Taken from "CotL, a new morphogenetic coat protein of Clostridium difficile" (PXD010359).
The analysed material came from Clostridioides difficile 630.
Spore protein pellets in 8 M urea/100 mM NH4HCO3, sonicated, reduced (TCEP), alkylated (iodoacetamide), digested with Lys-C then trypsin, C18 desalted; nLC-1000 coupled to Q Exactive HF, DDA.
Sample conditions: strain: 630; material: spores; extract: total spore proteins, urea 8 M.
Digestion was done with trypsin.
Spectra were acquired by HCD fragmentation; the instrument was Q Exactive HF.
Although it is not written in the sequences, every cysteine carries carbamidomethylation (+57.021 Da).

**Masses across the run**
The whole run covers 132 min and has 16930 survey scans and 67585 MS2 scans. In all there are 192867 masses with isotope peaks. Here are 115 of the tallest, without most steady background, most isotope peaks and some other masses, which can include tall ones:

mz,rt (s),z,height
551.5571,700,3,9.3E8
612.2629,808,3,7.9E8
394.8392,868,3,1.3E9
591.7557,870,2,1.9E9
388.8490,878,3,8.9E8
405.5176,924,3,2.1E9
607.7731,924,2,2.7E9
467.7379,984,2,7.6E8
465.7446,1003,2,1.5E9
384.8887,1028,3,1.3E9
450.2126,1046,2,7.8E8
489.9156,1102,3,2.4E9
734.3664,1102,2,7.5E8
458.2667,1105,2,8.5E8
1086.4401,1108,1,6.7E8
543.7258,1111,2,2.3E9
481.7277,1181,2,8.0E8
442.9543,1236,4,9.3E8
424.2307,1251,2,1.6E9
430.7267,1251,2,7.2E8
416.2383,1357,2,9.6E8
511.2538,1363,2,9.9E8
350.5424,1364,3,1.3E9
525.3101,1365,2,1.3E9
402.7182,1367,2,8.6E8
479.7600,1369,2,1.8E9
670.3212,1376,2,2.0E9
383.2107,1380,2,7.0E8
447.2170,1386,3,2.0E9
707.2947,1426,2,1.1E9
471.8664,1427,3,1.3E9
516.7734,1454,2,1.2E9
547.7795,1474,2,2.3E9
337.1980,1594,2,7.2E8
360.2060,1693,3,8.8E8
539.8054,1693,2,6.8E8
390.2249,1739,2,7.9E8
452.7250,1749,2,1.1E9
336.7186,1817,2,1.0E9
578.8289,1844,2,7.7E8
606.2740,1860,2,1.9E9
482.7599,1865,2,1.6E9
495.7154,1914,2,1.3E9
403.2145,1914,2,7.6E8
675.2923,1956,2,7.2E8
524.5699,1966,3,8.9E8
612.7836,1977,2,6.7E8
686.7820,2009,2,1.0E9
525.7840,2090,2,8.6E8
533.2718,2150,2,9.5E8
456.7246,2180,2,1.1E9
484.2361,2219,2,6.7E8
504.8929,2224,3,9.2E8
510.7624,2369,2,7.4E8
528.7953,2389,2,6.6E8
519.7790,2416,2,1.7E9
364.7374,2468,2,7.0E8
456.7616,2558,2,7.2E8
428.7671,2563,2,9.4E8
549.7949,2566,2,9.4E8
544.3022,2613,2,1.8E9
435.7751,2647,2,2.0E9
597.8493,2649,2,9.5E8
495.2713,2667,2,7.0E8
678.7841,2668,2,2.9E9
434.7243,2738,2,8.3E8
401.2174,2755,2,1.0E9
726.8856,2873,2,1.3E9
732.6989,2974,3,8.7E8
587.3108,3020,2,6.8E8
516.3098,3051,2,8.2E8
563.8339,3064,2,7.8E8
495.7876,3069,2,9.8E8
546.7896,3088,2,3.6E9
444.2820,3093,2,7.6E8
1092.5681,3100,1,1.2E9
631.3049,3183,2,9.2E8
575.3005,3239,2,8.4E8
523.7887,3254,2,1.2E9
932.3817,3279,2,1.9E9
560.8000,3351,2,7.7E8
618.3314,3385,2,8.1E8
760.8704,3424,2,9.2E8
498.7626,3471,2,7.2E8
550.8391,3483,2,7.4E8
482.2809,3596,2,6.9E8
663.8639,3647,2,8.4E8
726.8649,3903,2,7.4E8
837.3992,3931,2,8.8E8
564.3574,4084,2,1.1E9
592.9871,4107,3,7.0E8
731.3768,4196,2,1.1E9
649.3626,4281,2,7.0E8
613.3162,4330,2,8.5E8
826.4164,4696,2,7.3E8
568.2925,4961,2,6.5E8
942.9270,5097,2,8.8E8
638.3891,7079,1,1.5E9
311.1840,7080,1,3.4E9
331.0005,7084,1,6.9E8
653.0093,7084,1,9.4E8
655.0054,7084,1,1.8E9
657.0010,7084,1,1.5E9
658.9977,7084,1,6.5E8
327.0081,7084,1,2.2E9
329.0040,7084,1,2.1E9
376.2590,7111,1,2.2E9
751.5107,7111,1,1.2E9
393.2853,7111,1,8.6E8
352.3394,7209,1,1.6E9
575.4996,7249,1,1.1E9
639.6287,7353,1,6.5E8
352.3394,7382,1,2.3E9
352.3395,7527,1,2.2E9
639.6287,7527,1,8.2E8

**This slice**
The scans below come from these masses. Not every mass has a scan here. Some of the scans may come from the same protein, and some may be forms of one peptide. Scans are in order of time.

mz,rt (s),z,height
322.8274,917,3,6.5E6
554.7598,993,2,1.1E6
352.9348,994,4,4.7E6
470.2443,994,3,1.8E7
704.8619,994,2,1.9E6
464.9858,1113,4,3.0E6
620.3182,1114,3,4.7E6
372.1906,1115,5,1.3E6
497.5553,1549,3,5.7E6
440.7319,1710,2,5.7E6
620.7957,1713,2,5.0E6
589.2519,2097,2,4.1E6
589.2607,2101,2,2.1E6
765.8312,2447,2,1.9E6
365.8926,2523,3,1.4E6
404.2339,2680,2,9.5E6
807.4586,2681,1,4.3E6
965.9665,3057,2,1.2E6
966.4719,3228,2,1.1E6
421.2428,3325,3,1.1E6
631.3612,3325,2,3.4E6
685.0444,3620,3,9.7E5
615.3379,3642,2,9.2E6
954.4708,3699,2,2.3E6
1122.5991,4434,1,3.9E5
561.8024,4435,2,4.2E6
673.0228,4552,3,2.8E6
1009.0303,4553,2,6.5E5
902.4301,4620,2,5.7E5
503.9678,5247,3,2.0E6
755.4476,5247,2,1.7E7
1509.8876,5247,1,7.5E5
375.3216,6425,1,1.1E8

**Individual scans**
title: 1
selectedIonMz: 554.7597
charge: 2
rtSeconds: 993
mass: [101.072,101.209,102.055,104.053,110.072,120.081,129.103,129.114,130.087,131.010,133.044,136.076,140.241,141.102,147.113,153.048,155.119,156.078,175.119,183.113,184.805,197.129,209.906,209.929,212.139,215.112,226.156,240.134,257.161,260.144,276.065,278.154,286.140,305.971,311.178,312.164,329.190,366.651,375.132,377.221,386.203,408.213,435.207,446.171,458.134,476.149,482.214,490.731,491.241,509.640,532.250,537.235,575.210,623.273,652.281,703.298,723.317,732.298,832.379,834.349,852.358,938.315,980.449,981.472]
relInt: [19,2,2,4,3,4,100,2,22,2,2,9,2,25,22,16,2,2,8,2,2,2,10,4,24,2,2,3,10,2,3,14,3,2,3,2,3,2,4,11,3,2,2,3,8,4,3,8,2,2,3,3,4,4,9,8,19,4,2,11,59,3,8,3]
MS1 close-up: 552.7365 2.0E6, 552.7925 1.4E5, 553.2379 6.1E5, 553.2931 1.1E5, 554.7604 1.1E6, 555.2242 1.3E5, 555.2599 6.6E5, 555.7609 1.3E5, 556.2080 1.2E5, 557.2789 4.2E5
Top hit: no reliable match

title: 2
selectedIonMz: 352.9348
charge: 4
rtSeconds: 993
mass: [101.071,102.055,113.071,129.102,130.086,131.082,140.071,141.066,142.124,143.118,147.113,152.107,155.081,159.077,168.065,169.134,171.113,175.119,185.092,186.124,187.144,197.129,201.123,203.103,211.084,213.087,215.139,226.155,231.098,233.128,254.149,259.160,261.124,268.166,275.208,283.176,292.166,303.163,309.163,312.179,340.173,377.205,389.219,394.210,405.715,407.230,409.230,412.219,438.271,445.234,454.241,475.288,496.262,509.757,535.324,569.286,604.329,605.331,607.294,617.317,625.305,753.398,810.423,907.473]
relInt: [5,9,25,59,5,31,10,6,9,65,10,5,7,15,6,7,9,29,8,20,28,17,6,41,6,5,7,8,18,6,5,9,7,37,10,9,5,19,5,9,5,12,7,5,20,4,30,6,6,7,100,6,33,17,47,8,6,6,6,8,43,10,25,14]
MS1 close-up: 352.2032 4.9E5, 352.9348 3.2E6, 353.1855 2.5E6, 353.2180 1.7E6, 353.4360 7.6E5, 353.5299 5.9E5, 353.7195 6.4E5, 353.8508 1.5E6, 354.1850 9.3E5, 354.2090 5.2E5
Top hit: GTLTEPGKESPHR 99%
From: Glutamine--tRNA ligase (glnS, Q188C8)
Interpreted peaks:
102.055  imm(E)
131.082  a2
141.066  b2-18
155.081  internal PG
159.077  b2
175.119  y1
185.092  internal SP
186.124  internal GK
187.144  internal TL-28
197.129  internal TL-18
203.103  internal TE-28
213.087  internal TE-18
215.139  internal TL
231.098  internal TE
254.149  b3-18
283.176  internal PGK
303.163  y8^3
312.179  y2
377.205  y6^2
405.715  y7^2
409.230  y3
412.219  internal EPGK
445.234  y8-18^2
454.241  y8^2
496.262  y4
509.757  y9-18^2
569.286  y10^2
607.294  y5-18
617.317  y11-17^2
625.305  y5
753.398  y6
810.423  y7
907.473  y8

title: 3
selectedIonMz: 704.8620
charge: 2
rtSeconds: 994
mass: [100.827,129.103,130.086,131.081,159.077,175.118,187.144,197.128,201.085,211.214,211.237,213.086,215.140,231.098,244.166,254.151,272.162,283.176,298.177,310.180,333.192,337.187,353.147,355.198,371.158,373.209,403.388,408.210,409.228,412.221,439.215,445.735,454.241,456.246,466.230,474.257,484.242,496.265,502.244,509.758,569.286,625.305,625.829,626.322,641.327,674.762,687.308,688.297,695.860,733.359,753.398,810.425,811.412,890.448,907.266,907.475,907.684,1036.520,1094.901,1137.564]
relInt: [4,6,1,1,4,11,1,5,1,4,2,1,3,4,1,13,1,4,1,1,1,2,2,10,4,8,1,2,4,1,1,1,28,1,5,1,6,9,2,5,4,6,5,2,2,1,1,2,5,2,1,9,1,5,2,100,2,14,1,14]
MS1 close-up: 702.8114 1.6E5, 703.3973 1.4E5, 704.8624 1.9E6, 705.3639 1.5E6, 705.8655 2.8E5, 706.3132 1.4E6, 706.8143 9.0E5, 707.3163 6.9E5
The same neutral mass as scan 2, at another charge and at about the same time. Recurring here: scan 2's y3, y4, y5, y6, y7, y8, y8^2 and y10^2.
Top hit: GTLTEPGKESPHR 99%
From: Glutamine--tRNA ligase (glnS, Q188C8)
Interpreted peaks:
131.081  a2
159.077  b2
175.118  y1
187.144  internal TL-28
197.128  internal TL-18
213.086  internal TE-18
215.140  internal TL
231.098  internal TE
244.166  a3
254.151  b3-18
272.162  b3
283.176  internal PGK
355.198  b4-18
373.209  b4
409.228  y3
412.221  internal EPGK
445.735  y8-17^2
454.241  y8^2
474.257  a5
484.242  b5-18
496.265  y4
502.244  b5
509.758  y9-18^2
569.286  y10^2
625.305  y5
625.829  y11^2
695.860  prec-18^2
753.398  y6
810.425  y7
890.448  y8-17
907.475  y8
1036.520  y9
1137.564  y10

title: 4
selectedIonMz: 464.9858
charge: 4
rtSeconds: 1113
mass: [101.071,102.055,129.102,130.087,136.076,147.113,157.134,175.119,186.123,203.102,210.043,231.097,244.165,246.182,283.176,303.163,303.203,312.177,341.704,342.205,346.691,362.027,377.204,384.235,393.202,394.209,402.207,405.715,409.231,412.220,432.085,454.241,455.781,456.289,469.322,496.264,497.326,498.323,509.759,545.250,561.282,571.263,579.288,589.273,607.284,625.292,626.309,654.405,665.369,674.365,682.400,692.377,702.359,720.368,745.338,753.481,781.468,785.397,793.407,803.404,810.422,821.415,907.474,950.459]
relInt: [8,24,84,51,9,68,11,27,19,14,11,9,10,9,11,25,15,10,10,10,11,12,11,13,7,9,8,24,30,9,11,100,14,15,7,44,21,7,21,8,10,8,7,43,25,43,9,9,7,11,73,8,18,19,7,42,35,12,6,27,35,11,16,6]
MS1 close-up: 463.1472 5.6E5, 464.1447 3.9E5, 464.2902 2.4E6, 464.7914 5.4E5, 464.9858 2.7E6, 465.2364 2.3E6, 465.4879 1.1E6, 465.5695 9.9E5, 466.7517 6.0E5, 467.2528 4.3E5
Relative to scan 2, the neutral mass is about 448.20 Da heavier. Shared peaks include scan 2's y3, y4, y6^2, y7, y7^2, y8, y8^2 and y8^3. Shifted by that mass: scan 2's b2 to 607.284 (b5 here).
Top hit: EYRGTLTEPGKESPHR 99%
From: Glutamine--tRNA ligase (glnS, Q188C8)
Interpreted peaks:
102.055  a1
136.076  imm(Y)
175.119  y1
186.123  internal GK
203.102  internal TE-28
231.097  internal TE
283.176  internal PGK
303.163  y8^3
312.177  y2
377.204  y6^2
402.207  b7-18^2
405.715  y7^2
409.231  y3
412.220  internal EPGK
454.241  y8^2
496.264  y4
509.759  y9-18^2
579.288  a5
589.273  b5-18
607.284  b5
692.377  a6
702.359  b6-18
720.368  b6
803.404  b7-18
810.422  y7
821.415  b7
907.474  y8
950.459  b8
Further peaks fit a co-eluting peptide: RQVLQGVK (2+, m/z 464.29): y1 147.113, y2 246.182, y3 303.203, b3 384.235, b6 682.400, b7 781.468

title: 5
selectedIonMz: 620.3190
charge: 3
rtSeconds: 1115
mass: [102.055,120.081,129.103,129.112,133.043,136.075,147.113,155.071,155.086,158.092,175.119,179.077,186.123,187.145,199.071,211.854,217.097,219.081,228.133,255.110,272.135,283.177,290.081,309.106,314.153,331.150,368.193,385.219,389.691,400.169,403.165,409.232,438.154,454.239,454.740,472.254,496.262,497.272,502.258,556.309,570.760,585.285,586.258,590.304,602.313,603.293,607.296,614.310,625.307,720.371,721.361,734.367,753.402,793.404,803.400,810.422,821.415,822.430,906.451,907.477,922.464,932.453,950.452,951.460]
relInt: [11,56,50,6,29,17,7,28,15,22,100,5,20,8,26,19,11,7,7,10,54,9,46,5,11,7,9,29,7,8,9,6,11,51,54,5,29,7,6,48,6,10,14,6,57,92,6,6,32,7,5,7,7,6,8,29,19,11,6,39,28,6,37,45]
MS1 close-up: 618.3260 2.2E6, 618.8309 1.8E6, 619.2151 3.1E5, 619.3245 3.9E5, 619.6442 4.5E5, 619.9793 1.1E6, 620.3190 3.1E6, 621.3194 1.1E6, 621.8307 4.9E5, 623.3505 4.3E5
Top hit: EYRGTLTEPGKESPHR via the M+2 peak 90%
From: Glutamine--tRNA ligase (glnS, Q188C8)
Interpreted peaks:
102.055  a1
136.075  imm(Y)
158.092  y1-17
175.119  y1
283.177  internal PGK
409.232  y3
454.239  y8^2
454.740  y8^2+i
496.262  y4
607.296  y5-18
625.307  y5
720.371  b6
753.402  y6
793.404  y7-17
803.400  b7-18
810.422  y7
821.415  b7
907.477  y8
922.464  a8
932.453  b8-18
950.452  b8
951.460  b8+i

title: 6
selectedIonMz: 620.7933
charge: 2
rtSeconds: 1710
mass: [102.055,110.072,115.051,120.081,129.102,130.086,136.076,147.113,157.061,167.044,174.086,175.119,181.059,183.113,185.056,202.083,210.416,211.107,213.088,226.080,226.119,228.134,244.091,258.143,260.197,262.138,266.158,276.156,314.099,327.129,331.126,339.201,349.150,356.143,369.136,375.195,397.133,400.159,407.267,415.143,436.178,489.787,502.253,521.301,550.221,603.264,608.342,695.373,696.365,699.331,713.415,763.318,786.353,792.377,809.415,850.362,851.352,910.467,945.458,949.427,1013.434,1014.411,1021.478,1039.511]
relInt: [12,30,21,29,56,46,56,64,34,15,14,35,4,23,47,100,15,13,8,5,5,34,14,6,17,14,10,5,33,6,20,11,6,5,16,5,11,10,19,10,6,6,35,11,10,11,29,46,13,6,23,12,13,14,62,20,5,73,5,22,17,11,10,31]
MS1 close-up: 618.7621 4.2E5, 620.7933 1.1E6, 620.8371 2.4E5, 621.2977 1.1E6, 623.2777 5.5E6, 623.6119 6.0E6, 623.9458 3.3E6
Top hit: SNETNSSNFIK 99%
From: Glutamine--tRNA ligase (glnS, Q188C8)
Interpreted peaks:
102.055  imm(E)
120.081  imm(F)
129.102  y1-18
130.086  y1-17
147.113  y1
174.086  a2
185.056  b2-17
202.083  b2
244.091  internal NE
260.197  y2
314.099  b3-17
331.126  b3
349.150  internal SNF
407.267  y3
415.143  b4-17
608.342  y5
695.373  y6
809.415  y7
910.467  y8
1039.511  y9

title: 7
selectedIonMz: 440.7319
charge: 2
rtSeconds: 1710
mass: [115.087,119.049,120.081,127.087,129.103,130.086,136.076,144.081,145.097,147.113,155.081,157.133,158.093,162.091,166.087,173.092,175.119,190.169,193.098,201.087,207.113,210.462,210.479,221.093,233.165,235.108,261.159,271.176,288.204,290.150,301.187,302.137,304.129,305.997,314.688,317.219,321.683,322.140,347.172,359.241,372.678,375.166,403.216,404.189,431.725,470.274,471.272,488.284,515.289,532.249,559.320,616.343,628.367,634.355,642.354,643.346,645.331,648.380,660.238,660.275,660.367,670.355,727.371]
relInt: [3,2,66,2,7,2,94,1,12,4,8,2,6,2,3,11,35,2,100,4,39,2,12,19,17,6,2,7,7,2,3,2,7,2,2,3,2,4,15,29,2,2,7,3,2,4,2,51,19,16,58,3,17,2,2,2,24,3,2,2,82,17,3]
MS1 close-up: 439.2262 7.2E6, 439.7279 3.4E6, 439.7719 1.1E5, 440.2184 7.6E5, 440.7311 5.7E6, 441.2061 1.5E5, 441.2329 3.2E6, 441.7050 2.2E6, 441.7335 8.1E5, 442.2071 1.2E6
Top hit: GYTAEALR 99%
From: Glutamine--tRNA ligase (glnS, Q188C8)
Interpreted peaks:
136.076  imm(Y)
145.097  internal TA-28
155.081  internal TA-18
158.093  y1-17
173.092  internal TA
175.119  y1
193.098  a2
201.087  internal AE
221.093  b2
271.176  y2-17
288.204  y2
302.137  internal TAE
304.129  b3-18
321.683  y6-18^2
322.140  b3
359.241  y3
375.166  b4-18
403.216  y7-18^2
431.725  prec-18^2
470.274  y4-18
488.284  y4
559.320  y5
642.354  y6-18
643.346  y6-17
660.367  y6

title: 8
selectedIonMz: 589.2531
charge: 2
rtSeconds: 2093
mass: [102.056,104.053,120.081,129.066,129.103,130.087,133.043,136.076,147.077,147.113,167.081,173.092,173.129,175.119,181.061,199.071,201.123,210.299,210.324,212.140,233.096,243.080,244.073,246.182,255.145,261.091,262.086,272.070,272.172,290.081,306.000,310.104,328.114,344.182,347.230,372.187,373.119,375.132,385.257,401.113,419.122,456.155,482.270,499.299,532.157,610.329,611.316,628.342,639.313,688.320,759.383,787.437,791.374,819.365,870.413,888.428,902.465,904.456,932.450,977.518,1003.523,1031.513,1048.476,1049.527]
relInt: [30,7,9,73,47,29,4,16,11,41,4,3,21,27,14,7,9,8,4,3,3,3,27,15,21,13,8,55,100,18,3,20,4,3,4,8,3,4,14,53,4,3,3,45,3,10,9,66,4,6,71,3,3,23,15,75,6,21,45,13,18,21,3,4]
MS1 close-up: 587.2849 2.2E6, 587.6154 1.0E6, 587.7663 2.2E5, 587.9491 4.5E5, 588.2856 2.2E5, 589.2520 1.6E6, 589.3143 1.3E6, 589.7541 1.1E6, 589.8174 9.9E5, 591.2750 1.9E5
Top hit: ECEMENIPR 99%
From: Glutamine--tRNA ligase (glnS, Q188C8)
Interpreted peaks:
102.056  a1
104.053  imm(M)
133.043  imm(C(cam))
175.119  y1
233.096  internal EM-28
243.080  internal EM-18
255.145  y2-17
261.091  internal EM
262.086  a2
272.070  b2-18
272.172  y2
290.081  b2
375.132  internal MEN
385.257  y3
401.113  b3-18
419.122  b3
482.270  y4-17
499.299  y4
532.157  b4-18
610.329  y5-18
611.316  y5-17
628.342  y5
759.383  y6
870.413  y7-18
888.428  y7

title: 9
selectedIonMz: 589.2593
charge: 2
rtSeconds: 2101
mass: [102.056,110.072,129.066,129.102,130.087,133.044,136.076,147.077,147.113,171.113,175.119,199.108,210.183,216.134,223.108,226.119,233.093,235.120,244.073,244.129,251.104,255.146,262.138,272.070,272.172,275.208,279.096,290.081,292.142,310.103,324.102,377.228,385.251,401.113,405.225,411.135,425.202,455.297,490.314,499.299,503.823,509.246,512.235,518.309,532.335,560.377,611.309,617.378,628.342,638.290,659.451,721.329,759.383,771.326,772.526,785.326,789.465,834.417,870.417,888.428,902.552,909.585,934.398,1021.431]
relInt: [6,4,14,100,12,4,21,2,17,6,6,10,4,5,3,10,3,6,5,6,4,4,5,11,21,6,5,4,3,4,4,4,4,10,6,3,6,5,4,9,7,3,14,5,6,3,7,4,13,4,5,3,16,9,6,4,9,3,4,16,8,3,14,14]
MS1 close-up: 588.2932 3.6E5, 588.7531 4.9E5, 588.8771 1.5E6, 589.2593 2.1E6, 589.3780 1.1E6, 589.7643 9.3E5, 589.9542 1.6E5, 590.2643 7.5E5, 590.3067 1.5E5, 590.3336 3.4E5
The same precursor as scan 8 and at about the same time. Shared peaks include scan 8's b2, y1, y2, y4, y5, y6 and y7.
Top hit: ECEMENIPR 90%
From: Glutamine--tRNA ligase (glnS, Q188C8)
Interpreted peaks:
102.056  a1
133.044  imm(C(cam))
175.119  y1
255.146  y2-17
272.070  b2-18
272.172  y2
290.081  b2
401.113  b3-18
499.299  y4
611.309  y5-17
628.342  y5
759.383  y6
870.417  y7-18
888.428  y7

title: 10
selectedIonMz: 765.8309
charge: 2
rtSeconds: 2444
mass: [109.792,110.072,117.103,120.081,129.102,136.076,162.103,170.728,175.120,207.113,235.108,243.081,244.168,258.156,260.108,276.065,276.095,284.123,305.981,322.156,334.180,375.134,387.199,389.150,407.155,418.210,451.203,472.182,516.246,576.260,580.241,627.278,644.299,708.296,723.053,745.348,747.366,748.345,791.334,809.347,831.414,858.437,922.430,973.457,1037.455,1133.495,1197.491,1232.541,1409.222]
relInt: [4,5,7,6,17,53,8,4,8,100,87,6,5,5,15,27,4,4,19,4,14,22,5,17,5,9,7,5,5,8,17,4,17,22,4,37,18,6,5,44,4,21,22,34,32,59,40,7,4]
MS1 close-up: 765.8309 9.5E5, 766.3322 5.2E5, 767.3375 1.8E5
Top hit: AYVCDLTQEEM[+15.9949]R 99%
From: Glutamine--tRNA ligase (glnS, Q188C8)
Interpreted peaks:
136.076  imm(Y)
175.120  y1
207.113  a2
235.108  b2
258.156  y2-64
260.108  internal VC
276.065  internal CD
322.156  y2
334.180  b3
375.134  internal VCD
387.199  y3-64
389.150  internal CDL
451.203  y3
516.246  y4-64
580.241  y4
644.299  y5-64
708.296  y5
745.348  y6-64
791.334  y6-18
809.347  y6
858.437  y7-64
922.430  y7
973.457  y8-64
1037.455  y8
1133.495  y9-64
1197.491  y9

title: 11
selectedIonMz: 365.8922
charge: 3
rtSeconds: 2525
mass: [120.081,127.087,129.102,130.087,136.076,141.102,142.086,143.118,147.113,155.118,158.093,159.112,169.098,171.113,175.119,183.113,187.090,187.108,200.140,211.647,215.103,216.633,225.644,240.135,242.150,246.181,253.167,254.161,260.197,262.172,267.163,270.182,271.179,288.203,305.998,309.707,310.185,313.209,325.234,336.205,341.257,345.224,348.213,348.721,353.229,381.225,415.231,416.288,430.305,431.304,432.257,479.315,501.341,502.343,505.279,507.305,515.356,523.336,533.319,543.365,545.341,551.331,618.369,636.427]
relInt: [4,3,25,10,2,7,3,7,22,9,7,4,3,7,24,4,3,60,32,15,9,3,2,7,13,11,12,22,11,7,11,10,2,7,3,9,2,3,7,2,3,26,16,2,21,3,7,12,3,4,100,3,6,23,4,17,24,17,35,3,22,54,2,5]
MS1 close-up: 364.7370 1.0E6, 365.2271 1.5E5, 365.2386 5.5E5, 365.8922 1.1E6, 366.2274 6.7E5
Top hit: PRVPTISGIR 99%
From: Glutamine--tRNA ligase (glnS, Q188C8)
Interpreted peaks:
143.118  internal GI-28
158.093  y1-17
171.113  internal GI
175.119  y1
216.633  y4^2
225.644  b4^2
254.161  b2
267.163  b5-18^2
271.179  y2-17
288.203  y2
325.234  a3
336.205  b3-17
345.224  y3
353.229  b3
415.231  y4-17
432.257  y4
523.336  a5
533.319  b5-18
545.341  y5
551.331  b5

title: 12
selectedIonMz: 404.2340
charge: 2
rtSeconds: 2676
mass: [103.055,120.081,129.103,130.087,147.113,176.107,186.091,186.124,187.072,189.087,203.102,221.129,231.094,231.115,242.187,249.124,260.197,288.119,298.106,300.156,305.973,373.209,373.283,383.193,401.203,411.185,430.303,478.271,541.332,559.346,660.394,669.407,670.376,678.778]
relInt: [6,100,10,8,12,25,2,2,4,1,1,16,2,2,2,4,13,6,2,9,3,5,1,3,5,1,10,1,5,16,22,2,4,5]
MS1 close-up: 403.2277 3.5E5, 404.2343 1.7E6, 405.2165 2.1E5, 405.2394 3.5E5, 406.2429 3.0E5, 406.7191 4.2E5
Top hit: FTEGLLK 99%
From: Putative gluconeogenesis factor (CD630_33990, Q180P6)
Interpreted peaks:
120.081  imm(F)
129.103  y1-18
130.087  y1-17
147.113  y1
187.072  internal EG
221.129  a2
231.115  b2-18
242.187  y2-18
249.124  b2
260.197  y2
288.119  internal TEG
300.156  internal EGL
373.283  y3
401.203  internal TEGL
430.303  y4
541.332  y5-18
559.346  y5
660.394  y6

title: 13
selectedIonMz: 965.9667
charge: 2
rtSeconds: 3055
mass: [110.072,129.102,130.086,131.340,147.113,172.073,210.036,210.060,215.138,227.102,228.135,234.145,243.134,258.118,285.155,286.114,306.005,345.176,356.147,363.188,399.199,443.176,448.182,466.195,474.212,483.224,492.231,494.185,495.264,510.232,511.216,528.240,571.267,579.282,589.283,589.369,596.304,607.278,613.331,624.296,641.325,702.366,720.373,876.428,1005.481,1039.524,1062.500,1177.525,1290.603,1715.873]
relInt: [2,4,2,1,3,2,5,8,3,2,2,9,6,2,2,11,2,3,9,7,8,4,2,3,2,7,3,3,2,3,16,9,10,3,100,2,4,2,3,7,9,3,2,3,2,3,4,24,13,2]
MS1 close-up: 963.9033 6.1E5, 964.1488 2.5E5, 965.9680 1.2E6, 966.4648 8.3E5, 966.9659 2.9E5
Top hit: LENGNIIN[+0.9840]GESSIPEESK 90%
From: Putative gluconeogenesis factor (CD630_33990, Q180P6)
Interpreted peaks:
129.102  y1-18
130.086  y1-17
147.113  y1
172.073  internal NG
215.138  a2
227.102  internal PE
228.135  internal NI
234.145  y2
243.134  b2
285.155  internal GNI
286.114  internal NGN
345.176  y3-18
356.147  internal PEE
363.188  y3
399.199  internal NGNI
443.176  internal PEES
492.231  y4
510.232  b5-18
511.216  b5-17
528.240  b5
571.267  y5-18
589.283  y5
613.331  a6
624.296  b6-17
641.325  b6
702.366  y6
876.428  y8
1005.481  y9
1062.500  y10
1177.525  y11
1290.603  y12

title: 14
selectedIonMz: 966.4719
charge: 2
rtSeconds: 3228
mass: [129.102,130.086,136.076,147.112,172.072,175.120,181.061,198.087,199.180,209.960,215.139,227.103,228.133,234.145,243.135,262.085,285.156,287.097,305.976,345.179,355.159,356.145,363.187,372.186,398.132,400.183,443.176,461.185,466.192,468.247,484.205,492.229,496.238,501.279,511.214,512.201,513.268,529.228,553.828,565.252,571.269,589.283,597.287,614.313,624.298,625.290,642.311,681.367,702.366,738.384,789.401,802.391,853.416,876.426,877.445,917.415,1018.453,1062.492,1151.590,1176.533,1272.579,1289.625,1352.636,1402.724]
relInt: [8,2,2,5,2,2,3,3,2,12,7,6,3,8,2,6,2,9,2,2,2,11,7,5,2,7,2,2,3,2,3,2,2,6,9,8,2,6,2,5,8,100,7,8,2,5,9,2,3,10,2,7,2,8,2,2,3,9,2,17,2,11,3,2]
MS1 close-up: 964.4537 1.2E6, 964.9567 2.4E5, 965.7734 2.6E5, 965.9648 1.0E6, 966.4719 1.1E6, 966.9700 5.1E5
Top hit: LEN[+0.9840]GNIINGESSIPEESK via the M+1 peak 85%; alternatively LENGN[+0.9840]IINGESSIPEESK via the M+1 peak 5%
From: Putative gluconeogenesis factor (CD630_33990, Q180P6)
Interpreted peaks for the first candidate:
129.102  y1-18
130.086  y1-17
147.112  y1
172.072  internal GN
215.139  a2
227.103  internal PE
228.133  internal NI
234.145  y2
243.135  b2
285.156  internal GNI
287.097  internal N[+0.9840]GN
345.179  y3-18
356.145  internal PEE
363.187  y3
400.183  internal N[+0.9840]GNI
443.176  internal PEES
492.229  y4
511.214  b5-18
512.201  b5-17
529.228  b5
571.269  y5-18
589.283  y5
614.313  a6
624.298  b6-18
625.290  b6-17
642.311  b6
702.366  y6
789.401  y7
876.426  y8
1062.492  y10
1176.533  y11
1272.579  y12-17
1289.625  y12
1402.724  y13

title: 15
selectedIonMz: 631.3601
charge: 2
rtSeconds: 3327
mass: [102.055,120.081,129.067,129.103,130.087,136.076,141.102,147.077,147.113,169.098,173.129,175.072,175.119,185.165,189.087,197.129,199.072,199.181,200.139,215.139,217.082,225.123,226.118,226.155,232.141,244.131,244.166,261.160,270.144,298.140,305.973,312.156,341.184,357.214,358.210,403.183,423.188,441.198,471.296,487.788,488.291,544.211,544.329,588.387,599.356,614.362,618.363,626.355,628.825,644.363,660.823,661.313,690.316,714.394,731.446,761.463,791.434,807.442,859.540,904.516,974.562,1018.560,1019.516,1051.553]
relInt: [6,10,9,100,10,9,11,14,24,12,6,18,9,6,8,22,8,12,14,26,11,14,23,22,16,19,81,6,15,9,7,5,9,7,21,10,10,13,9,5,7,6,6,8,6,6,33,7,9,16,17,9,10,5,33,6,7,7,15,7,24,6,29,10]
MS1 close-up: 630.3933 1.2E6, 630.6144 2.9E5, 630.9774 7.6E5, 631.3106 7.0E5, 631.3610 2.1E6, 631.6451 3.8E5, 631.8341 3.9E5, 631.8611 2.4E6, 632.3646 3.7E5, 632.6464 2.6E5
Top hit: SSIDKIFLNPK 99%
From: Putative gluconeogenesis factor (CD630_33990, Q180P6)
Interpreted peaks:
120.081  imm(F)
129.103  y1-18
130.087  y1-17
147.077  a2
147.113  y1
175.072  b2
226.155  y2-18
244.131  internal DK
244.166  y2
261.160  internal IF
270.144  b3-18
341.184  y3-17
357.214  internal IDK
358.210  y3
403.183  b4
471.296  y4
487.788  y8^2
488.291  internal IFLN
544.329  y9^2
618.363  y5
626.355  b6-18
644.363  b6
731.446  y6
791.434  b7
859.540  y7
904.516  b8
974.562  y8
1018.560  b9

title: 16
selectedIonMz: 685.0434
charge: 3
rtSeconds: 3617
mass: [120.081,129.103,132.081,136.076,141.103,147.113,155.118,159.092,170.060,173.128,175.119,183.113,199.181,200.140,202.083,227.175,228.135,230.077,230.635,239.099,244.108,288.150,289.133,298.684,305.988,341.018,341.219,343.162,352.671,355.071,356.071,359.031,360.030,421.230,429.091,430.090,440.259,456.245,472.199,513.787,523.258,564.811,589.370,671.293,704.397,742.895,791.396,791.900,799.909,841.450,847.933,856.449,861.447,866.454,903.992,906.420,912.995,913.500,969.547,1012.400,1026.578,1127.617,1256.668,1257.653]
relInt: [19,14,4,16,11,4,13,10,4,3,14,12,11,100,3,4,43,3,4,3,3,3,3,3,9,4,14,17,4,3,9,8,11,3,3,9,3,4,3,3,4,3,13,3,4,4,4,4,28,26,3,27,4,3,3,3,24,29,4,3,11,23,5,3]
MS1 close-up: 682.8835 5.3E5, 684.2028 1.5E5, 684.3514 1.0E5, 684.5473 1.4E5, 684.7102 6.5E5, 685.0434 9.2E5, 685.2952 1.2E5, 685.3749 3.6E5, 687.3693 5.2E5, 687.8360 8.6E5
Top hit: NIIINDLETGKHDSIITR via the M+1 peak 99%
From: Glutamine--tRNA ligase (glnS, Q188C8)
Interpreted peaks:
175.119  y1
199.181  internal II-28
200.140  a2
202.083  internal ND-28
227.175  internal II
228.135  b2
230.077  internal ND
341.219  b3
343.162  internal IND
421.230  y7^2
456.245  internal IIND
513.787  y9^2
589.370  y5
704.397  y6
742.895  y13^2
791.396  y14-17^2
791.900  y14-17^2+i
799.909  y14^2
841.450  y7
847.933  y15-17^2
856.449  y15^2
903.992  y16-18^2
912.995  y16^2
913.500  y16^2+i
969.547  y8
1026.578  y9
1127.617  y10
1256.668  y11

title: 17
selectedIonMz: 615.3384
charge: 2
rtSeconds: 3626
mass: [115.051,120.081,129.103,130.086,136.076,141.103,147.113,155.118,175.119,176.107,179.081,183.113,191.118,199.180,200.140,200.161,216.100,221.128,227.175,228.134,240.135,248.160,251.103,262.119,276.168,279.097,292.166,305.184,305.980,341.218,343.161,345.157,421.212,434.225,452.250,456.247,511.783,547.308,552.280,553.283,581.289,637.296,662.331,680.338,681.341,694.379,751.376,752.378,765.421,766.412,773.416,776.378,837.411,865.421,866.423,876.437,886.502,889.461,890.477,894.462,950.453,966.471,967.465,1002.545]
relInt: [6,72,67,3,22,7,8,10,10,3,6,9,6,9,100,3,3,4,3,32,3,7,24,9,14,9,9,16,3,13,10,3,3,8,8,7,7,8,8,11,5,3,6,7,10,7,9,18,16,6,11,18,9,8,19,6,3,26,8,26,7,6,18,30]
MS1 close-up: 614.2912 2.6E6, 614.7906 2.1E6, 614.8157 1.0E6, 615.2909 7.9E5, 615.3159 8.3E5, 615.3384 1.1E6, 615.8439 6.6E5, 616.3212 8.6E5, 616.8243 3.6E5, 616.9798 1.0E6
Top hit: NIIINDLETGK 99%
From: Glutamine--tRNA ligase (glnS, Q188C8)
Interpreted peaks:
129.103  y1-18
130.086  y1-17
147.113  y1
200.140  a2
228.134  b2
305.184  y3
341.218  b3
343.161  internal IND
434.225  y4
456.247  internal IIND
547.308  y5
662.331  y6
776.378  y7
889.461  y8
1002.545  y9

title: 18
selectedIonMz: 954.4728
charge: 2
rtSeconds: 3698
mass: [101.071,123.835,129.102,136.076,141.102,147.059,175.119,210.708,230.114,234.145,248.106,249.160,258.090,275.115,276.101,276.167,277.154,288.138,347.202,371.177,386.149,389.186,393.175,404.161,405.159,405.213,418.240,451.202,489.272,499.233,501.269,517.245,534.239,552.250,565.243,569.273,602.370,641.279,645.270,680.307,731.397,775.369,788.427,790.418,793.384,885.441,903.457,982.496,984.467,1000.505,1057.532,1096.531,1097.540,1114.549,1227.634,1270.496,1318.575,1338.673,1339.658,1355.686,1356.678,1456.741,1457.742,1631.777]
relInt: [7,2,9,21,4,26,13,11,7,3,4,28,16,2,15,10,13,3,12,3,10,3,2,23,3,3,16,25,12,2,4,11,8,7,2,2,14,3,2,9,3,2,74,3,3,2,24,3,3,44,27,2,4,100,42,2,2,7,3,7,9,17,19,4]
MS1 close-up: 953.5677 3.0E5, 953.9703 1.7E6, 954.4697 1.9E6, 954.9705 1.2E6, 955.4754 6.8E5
Top hit: no reliable match

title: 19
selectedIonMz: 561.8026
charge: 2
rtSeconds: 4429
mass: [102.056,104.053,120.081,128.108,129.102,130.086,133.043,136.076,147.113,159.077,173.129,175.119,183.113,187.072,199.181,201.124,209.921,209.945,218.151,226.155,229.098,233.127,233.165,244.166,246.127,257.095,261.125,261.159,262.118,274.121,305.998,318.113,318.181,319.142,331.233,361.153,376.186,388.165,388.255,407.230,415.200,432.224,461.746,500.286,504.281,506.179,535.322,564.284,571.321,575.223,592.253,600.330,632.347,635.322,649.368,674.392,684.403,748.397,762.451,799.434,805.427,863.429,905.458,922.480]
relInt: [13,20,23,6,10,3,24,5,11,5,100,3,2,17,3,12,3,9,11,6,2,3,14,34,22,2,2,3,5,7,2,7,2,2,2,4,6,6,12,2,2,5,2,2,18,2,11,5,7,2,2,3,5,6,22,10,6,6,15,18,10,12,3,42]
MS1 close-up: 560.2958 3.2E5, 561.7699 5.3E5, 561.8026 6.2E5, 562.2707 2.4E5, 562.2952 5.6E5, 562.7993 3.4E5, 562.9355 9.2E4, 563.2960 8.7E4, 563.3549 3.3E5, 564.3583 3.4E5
Top hit: SICLNFGLAK 99%
From: Glutamine--tRNA ligase (glnS, Q188C8)
Interpreted peaks:
120.081  imm(F)
129.102  y1-18
130.086  y1-17
133.043  imm(C(cam))
147.113  y1
173.129  a2
183.113  b2-18
201.124  b2
218.151  y2
246.127  internal IC-28
262.118  internal NF
274.121  internal IC
318.181  internal FGL
319.142  internal NFG
331.233  y3
361.153  b3
388.165  internal CLN
388.255  y4
432.224  internal LNFG
461.746  y8^2
535.322  y5
632.347  y6-17
649.368  y6
762.451  y7
905.458  b8
922.480  y8
Further peaks fit a co-eluting peptide: LFDLAEM[+15.9949]IR (2+, m/z 562.29): y1 175.119, b2 261.159, b3 376.186, y4 564.284, y5 635.322, y6 748.397, y7 863.429

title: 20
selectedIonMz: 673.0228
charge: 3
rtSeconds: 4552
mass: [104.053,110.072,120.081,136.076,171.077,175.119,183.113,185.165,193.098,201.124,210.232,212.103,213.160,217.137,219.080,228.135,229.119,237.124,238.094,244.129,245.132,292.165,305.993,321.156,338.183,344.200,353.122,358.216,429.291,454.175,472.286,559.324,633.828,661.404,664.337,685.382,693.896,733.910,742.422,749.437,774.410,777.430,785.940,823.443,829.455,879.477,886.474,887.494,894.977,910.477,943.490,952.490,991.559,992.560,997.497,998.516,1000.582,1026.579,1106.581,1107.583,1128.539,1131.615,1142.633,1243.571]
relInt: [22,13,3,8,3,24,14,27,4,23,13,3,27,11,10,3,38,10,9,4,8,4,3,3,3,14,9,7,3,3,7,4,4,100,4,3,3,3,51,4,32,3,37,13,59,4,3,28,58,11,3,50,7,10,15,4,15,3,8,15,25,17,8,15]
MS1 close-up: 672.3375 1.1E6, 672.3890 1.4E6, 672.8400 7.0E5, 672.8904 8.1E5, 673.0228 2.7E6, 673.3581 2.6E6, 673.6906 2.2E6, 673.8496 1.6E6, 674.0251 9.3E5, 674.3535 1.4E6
Top hit: IDMSSPNINLRDPIIYR 99%
From: Glutamine--tRNA ligase (glnS, Q188C8)
Interpreted peaks:
104.053  imm(M)
136.076  imm(Y)
175.119  y1
201.124  a2
212.103  internal PN
219.080  internal MS
228.135  internal NI
229.119  b2
321.156  y2-17
338.183  y2
661.404  y5
685.382  y11-17^2
693.896  y11^2
733.910  y12-17^2
742.422  y12^2
777.430  y13-17^2
785.940  y13^2
829.455  y14^2
894.977  y15^2
943.490  y16-18^2
952.490  y16^2
1142.633  y9-17
Further peaks fit a co-eluting peptide: VIMLLTNSPSIR (2+, m/z 672.39): b2 213.160, b3 344.200, y4 472.286, y5 559.324, y7 774.410, y8 887.494, y9 1000.582, y10 1131.615

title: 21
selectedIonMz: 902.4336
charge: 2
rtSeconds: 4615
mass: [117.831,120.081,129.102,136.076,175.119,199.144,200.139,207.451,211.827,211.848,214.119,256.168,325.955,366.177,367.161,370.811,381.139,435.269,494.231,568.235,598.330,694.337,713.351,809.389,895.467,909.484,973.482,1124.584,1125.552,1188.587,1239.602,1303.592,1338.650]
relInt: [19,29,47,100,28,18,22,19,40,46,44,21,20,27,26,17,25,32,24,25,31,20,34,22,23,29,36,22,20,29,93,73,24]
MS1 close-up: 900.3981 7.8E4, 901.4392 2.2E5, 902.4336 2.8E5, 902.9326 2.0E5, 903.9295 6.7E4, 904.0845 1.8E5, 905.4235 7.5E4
Top hit: VNSTVDSQM[+15.9949]LDYFLR 99%
From: Glutamine--tRNA ligase (glnS, Q188C8)
Interpreted peaks:
120.081  imm(F)
136.076  imm(Y)
175.119  y1
214.119  b2
435.269  y3
598.330  y4
713.351  y5
909.484  y7-64
973.482  y7
1188.587  y9
1239.602  y10-64
1303.592  y10

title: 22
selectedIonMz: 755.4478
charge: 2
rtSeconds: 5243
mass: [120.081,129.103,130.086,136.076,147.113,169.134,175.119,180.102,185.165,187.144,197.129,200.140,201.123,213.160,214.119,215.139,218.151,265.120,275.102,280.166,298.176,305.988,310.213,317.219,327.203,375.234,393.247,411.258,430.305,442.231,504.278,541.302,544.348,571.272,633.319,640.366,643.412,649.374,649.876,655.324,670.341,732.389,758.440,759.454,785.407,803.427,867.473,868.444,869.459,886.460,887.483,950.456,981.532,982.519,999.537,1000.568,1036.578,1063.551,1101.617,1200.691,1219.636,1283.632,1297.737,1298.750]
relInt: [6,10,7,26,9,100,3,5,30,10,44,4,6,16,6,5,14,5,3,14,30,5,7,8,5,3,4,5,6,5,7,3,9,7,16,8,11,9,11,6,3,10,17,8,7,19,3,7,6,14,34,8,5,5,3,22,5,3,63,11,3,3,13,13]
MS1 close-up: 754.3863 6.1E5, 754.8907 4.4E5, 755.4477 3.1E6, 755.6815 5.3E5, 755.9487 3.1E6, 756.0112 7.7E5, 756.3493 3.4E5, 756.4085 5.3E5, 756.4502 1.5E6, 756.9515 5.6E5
Top hit: VLPVTLEDVNLVAK 99%
From: Putative gluconeogenesis factor (CD630_33990, Q180P6)
Interpreted peaks:
129.103  y1-18
130.086  y1-17
147.113  y1
169.134  internal PV-28
185.165  a2
187.144  internal TL-28
197.129  internal PV
200.140  y2-18
201.123  y2-17
213.160  b2
214.119  internal VN
215.139  internal TL
218.151  y2
280.166  internal PVT-18
298.176  internal PVT
310.213  b3
317.219  y3
327.203  internal VNL
411.258  internal LPVT
430.305  y4
442.231  internal DVNL
544.348  y5
640.366  y12-18^2
643.412  y6
649.374  y12^2
649.876  y12^2+i
758.440  y7
867.473  b8
887.483  y8
1000.568  y9
1101.617  y10
1200.691  y11
1297.737  y12
1298.750  y12+i

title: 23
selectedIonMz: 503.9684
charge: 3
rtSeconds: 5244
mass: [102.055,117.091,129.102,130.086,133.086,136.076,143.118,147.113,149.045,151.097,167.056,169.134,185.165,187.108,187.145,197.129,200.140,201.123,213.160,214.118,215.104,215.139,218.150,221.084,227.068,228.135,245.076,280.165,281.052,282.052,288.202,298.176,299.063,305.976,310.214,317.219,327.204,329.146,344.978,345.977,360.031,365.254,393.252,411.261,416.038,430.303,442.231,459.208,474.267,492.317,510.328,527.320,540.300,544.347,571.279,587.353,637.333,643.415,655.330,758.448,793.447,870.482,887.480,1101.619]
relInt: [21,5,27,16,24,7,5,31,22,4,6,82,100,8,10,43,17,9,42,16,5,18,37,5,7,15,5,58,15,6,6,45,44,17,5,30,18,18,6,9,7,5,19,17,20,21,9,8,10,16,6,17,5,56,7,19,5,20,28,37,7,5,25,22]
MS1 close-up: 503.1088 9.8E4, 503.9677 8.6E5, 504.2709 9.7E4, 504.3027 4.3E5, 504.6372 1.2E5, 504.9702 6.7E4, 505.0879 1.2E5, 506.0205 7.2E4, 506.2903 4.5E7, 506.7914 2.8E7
The same neutral mass as scan 22, at another charge and at about the same time. Recurring here: scan 22's y2, y3, y4, y5, y6, y7, y8 and y10.
Top hit: VLPVTLEDVNLVAK 99%
From: Putative gluconeogenesis factor (CD630_33990, Q180P6)
Interpreted peaks:
102.055  imm(E)
129.102  y1-18
130.086  y1-17
147.113  y1
185.165  a2
200.140  y2-18
201.123  y2-17
213.160  b2
218.150  y2
280.165  internal PVT-18
298.176  internal PVT
310.214  b3
317.219  y3
327.204  internal VNL
329.146  internal DVN
411.261  internal LPVT
430.303  y4
442.231  internal DVNL
459.208  internal TLED
492.317  b5-18
510.328  b5
527.320  y5-17
540.300  internal PVTLE
544.347  y5
643.415  y6
655.330  internal PVTLED
758.448  y7
887.480  y8
1101.619  y10

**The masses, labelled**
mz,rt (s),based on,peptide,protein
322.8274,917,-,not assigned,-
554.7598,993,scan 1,not assigned,-
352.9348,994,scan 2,GTLTEPGKESPHR,glnS
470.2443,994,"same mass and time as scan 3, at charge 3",GTLTEPGKESPHR,glnS
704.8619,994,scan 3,GTLTEPGKESPHR,glnS
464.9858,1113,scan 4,EYRGTLTEPGKESPHR,glnS
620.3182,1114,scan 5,EYRGTLTEPGKESPHR via the M+2 peak,glnS
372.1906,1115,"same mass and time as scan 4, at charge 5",EYRGTLTEPGKESPHR,glnS
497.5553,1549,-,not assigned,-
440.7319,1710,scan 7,GYTAEALR,glnS
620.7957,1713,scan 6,SNETNSSNFIK,glnS
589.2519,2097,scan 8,ECEMENIPR,glnS
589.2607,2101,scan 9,ECEMENIPR,glnS
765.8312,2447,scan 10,AYVCDLTQEEM[+15.9949]R,glnS
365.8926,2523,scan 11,PRVPTISGIR,glnS
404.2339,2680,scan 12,FTEGLLK,Putative gluconeogenesis factor (Q180P6)
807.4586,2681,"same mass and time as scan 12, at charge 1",FTEGLLK,Putative gluconeogenesis factor (Q180P6)
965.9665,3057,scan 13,LENGNIIN[+0.9840]GESSIPEESK,Putative gluconeogenesis factor (Q180P6)
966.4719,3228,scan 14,LEN[+0.9840]GNIINGESSIPEESK via the M+1 peak,Putative gluconeogenesis factor (Q180P6)
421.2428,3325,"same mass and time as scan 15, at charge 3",SSIDKIFLNPK,Putative gluconeogenesis factor (Q180P6)
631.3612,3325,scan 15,SSIDKIFLNPK,Putative gluconeogenesis factor (Q180P6)
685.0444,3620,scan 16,NIIINDLETGKHDSIITR via the M+1 peak,glnS
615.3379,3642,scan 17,NIIINDLETGK,glnS
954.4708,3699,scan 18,not assigned,-
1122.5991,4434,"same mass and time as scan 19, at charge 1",SICLNFGLAK,glnS
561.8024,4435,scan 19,SICLNFGLAK,glnS
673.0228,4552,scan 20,IDMSSPNINLRDPIIYR,glnS
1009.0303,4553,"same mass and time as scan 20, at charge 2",IDMSSPNINLRDPIIYR,glnS
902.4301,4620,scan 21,VNSTVDSQM[+15.9949]LDYFLR,glnS
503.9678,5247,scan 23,VLPVTLEDVNLVAK,Putative gluconeogenesis factor (Q180P6)
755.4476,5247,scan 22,VLPVTLEDVNLVAK,Putative gluconeogenesis factor (Q180P6)
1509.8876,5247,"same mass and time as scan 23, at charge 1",VLPVTLEDVNLVAK,Putative gluconeogenesis factor (Q180P6)
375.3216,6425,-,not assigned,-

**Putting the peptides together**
- Scans 2, 3, 4, 5, 6, 7, 8, 9, 10, 11, 16, 17, 19, 20 and 21: 12 peptides of Glutamine--tRNA ligase (glnS, Q188C8). These scans cover residues 2-30, 46-55, 118-145, 175-191, 245-253, 287-296, 299-306 and 317-331 of its 554 residues.
- Scans 12, 13, 14, 15, 22 and 23: 4 peptides of Putative gluconeogenesis factor (CD630_33990, Q180P6). These scans cover residues 123-129, 165-196 and 200-210 of its 372 residues.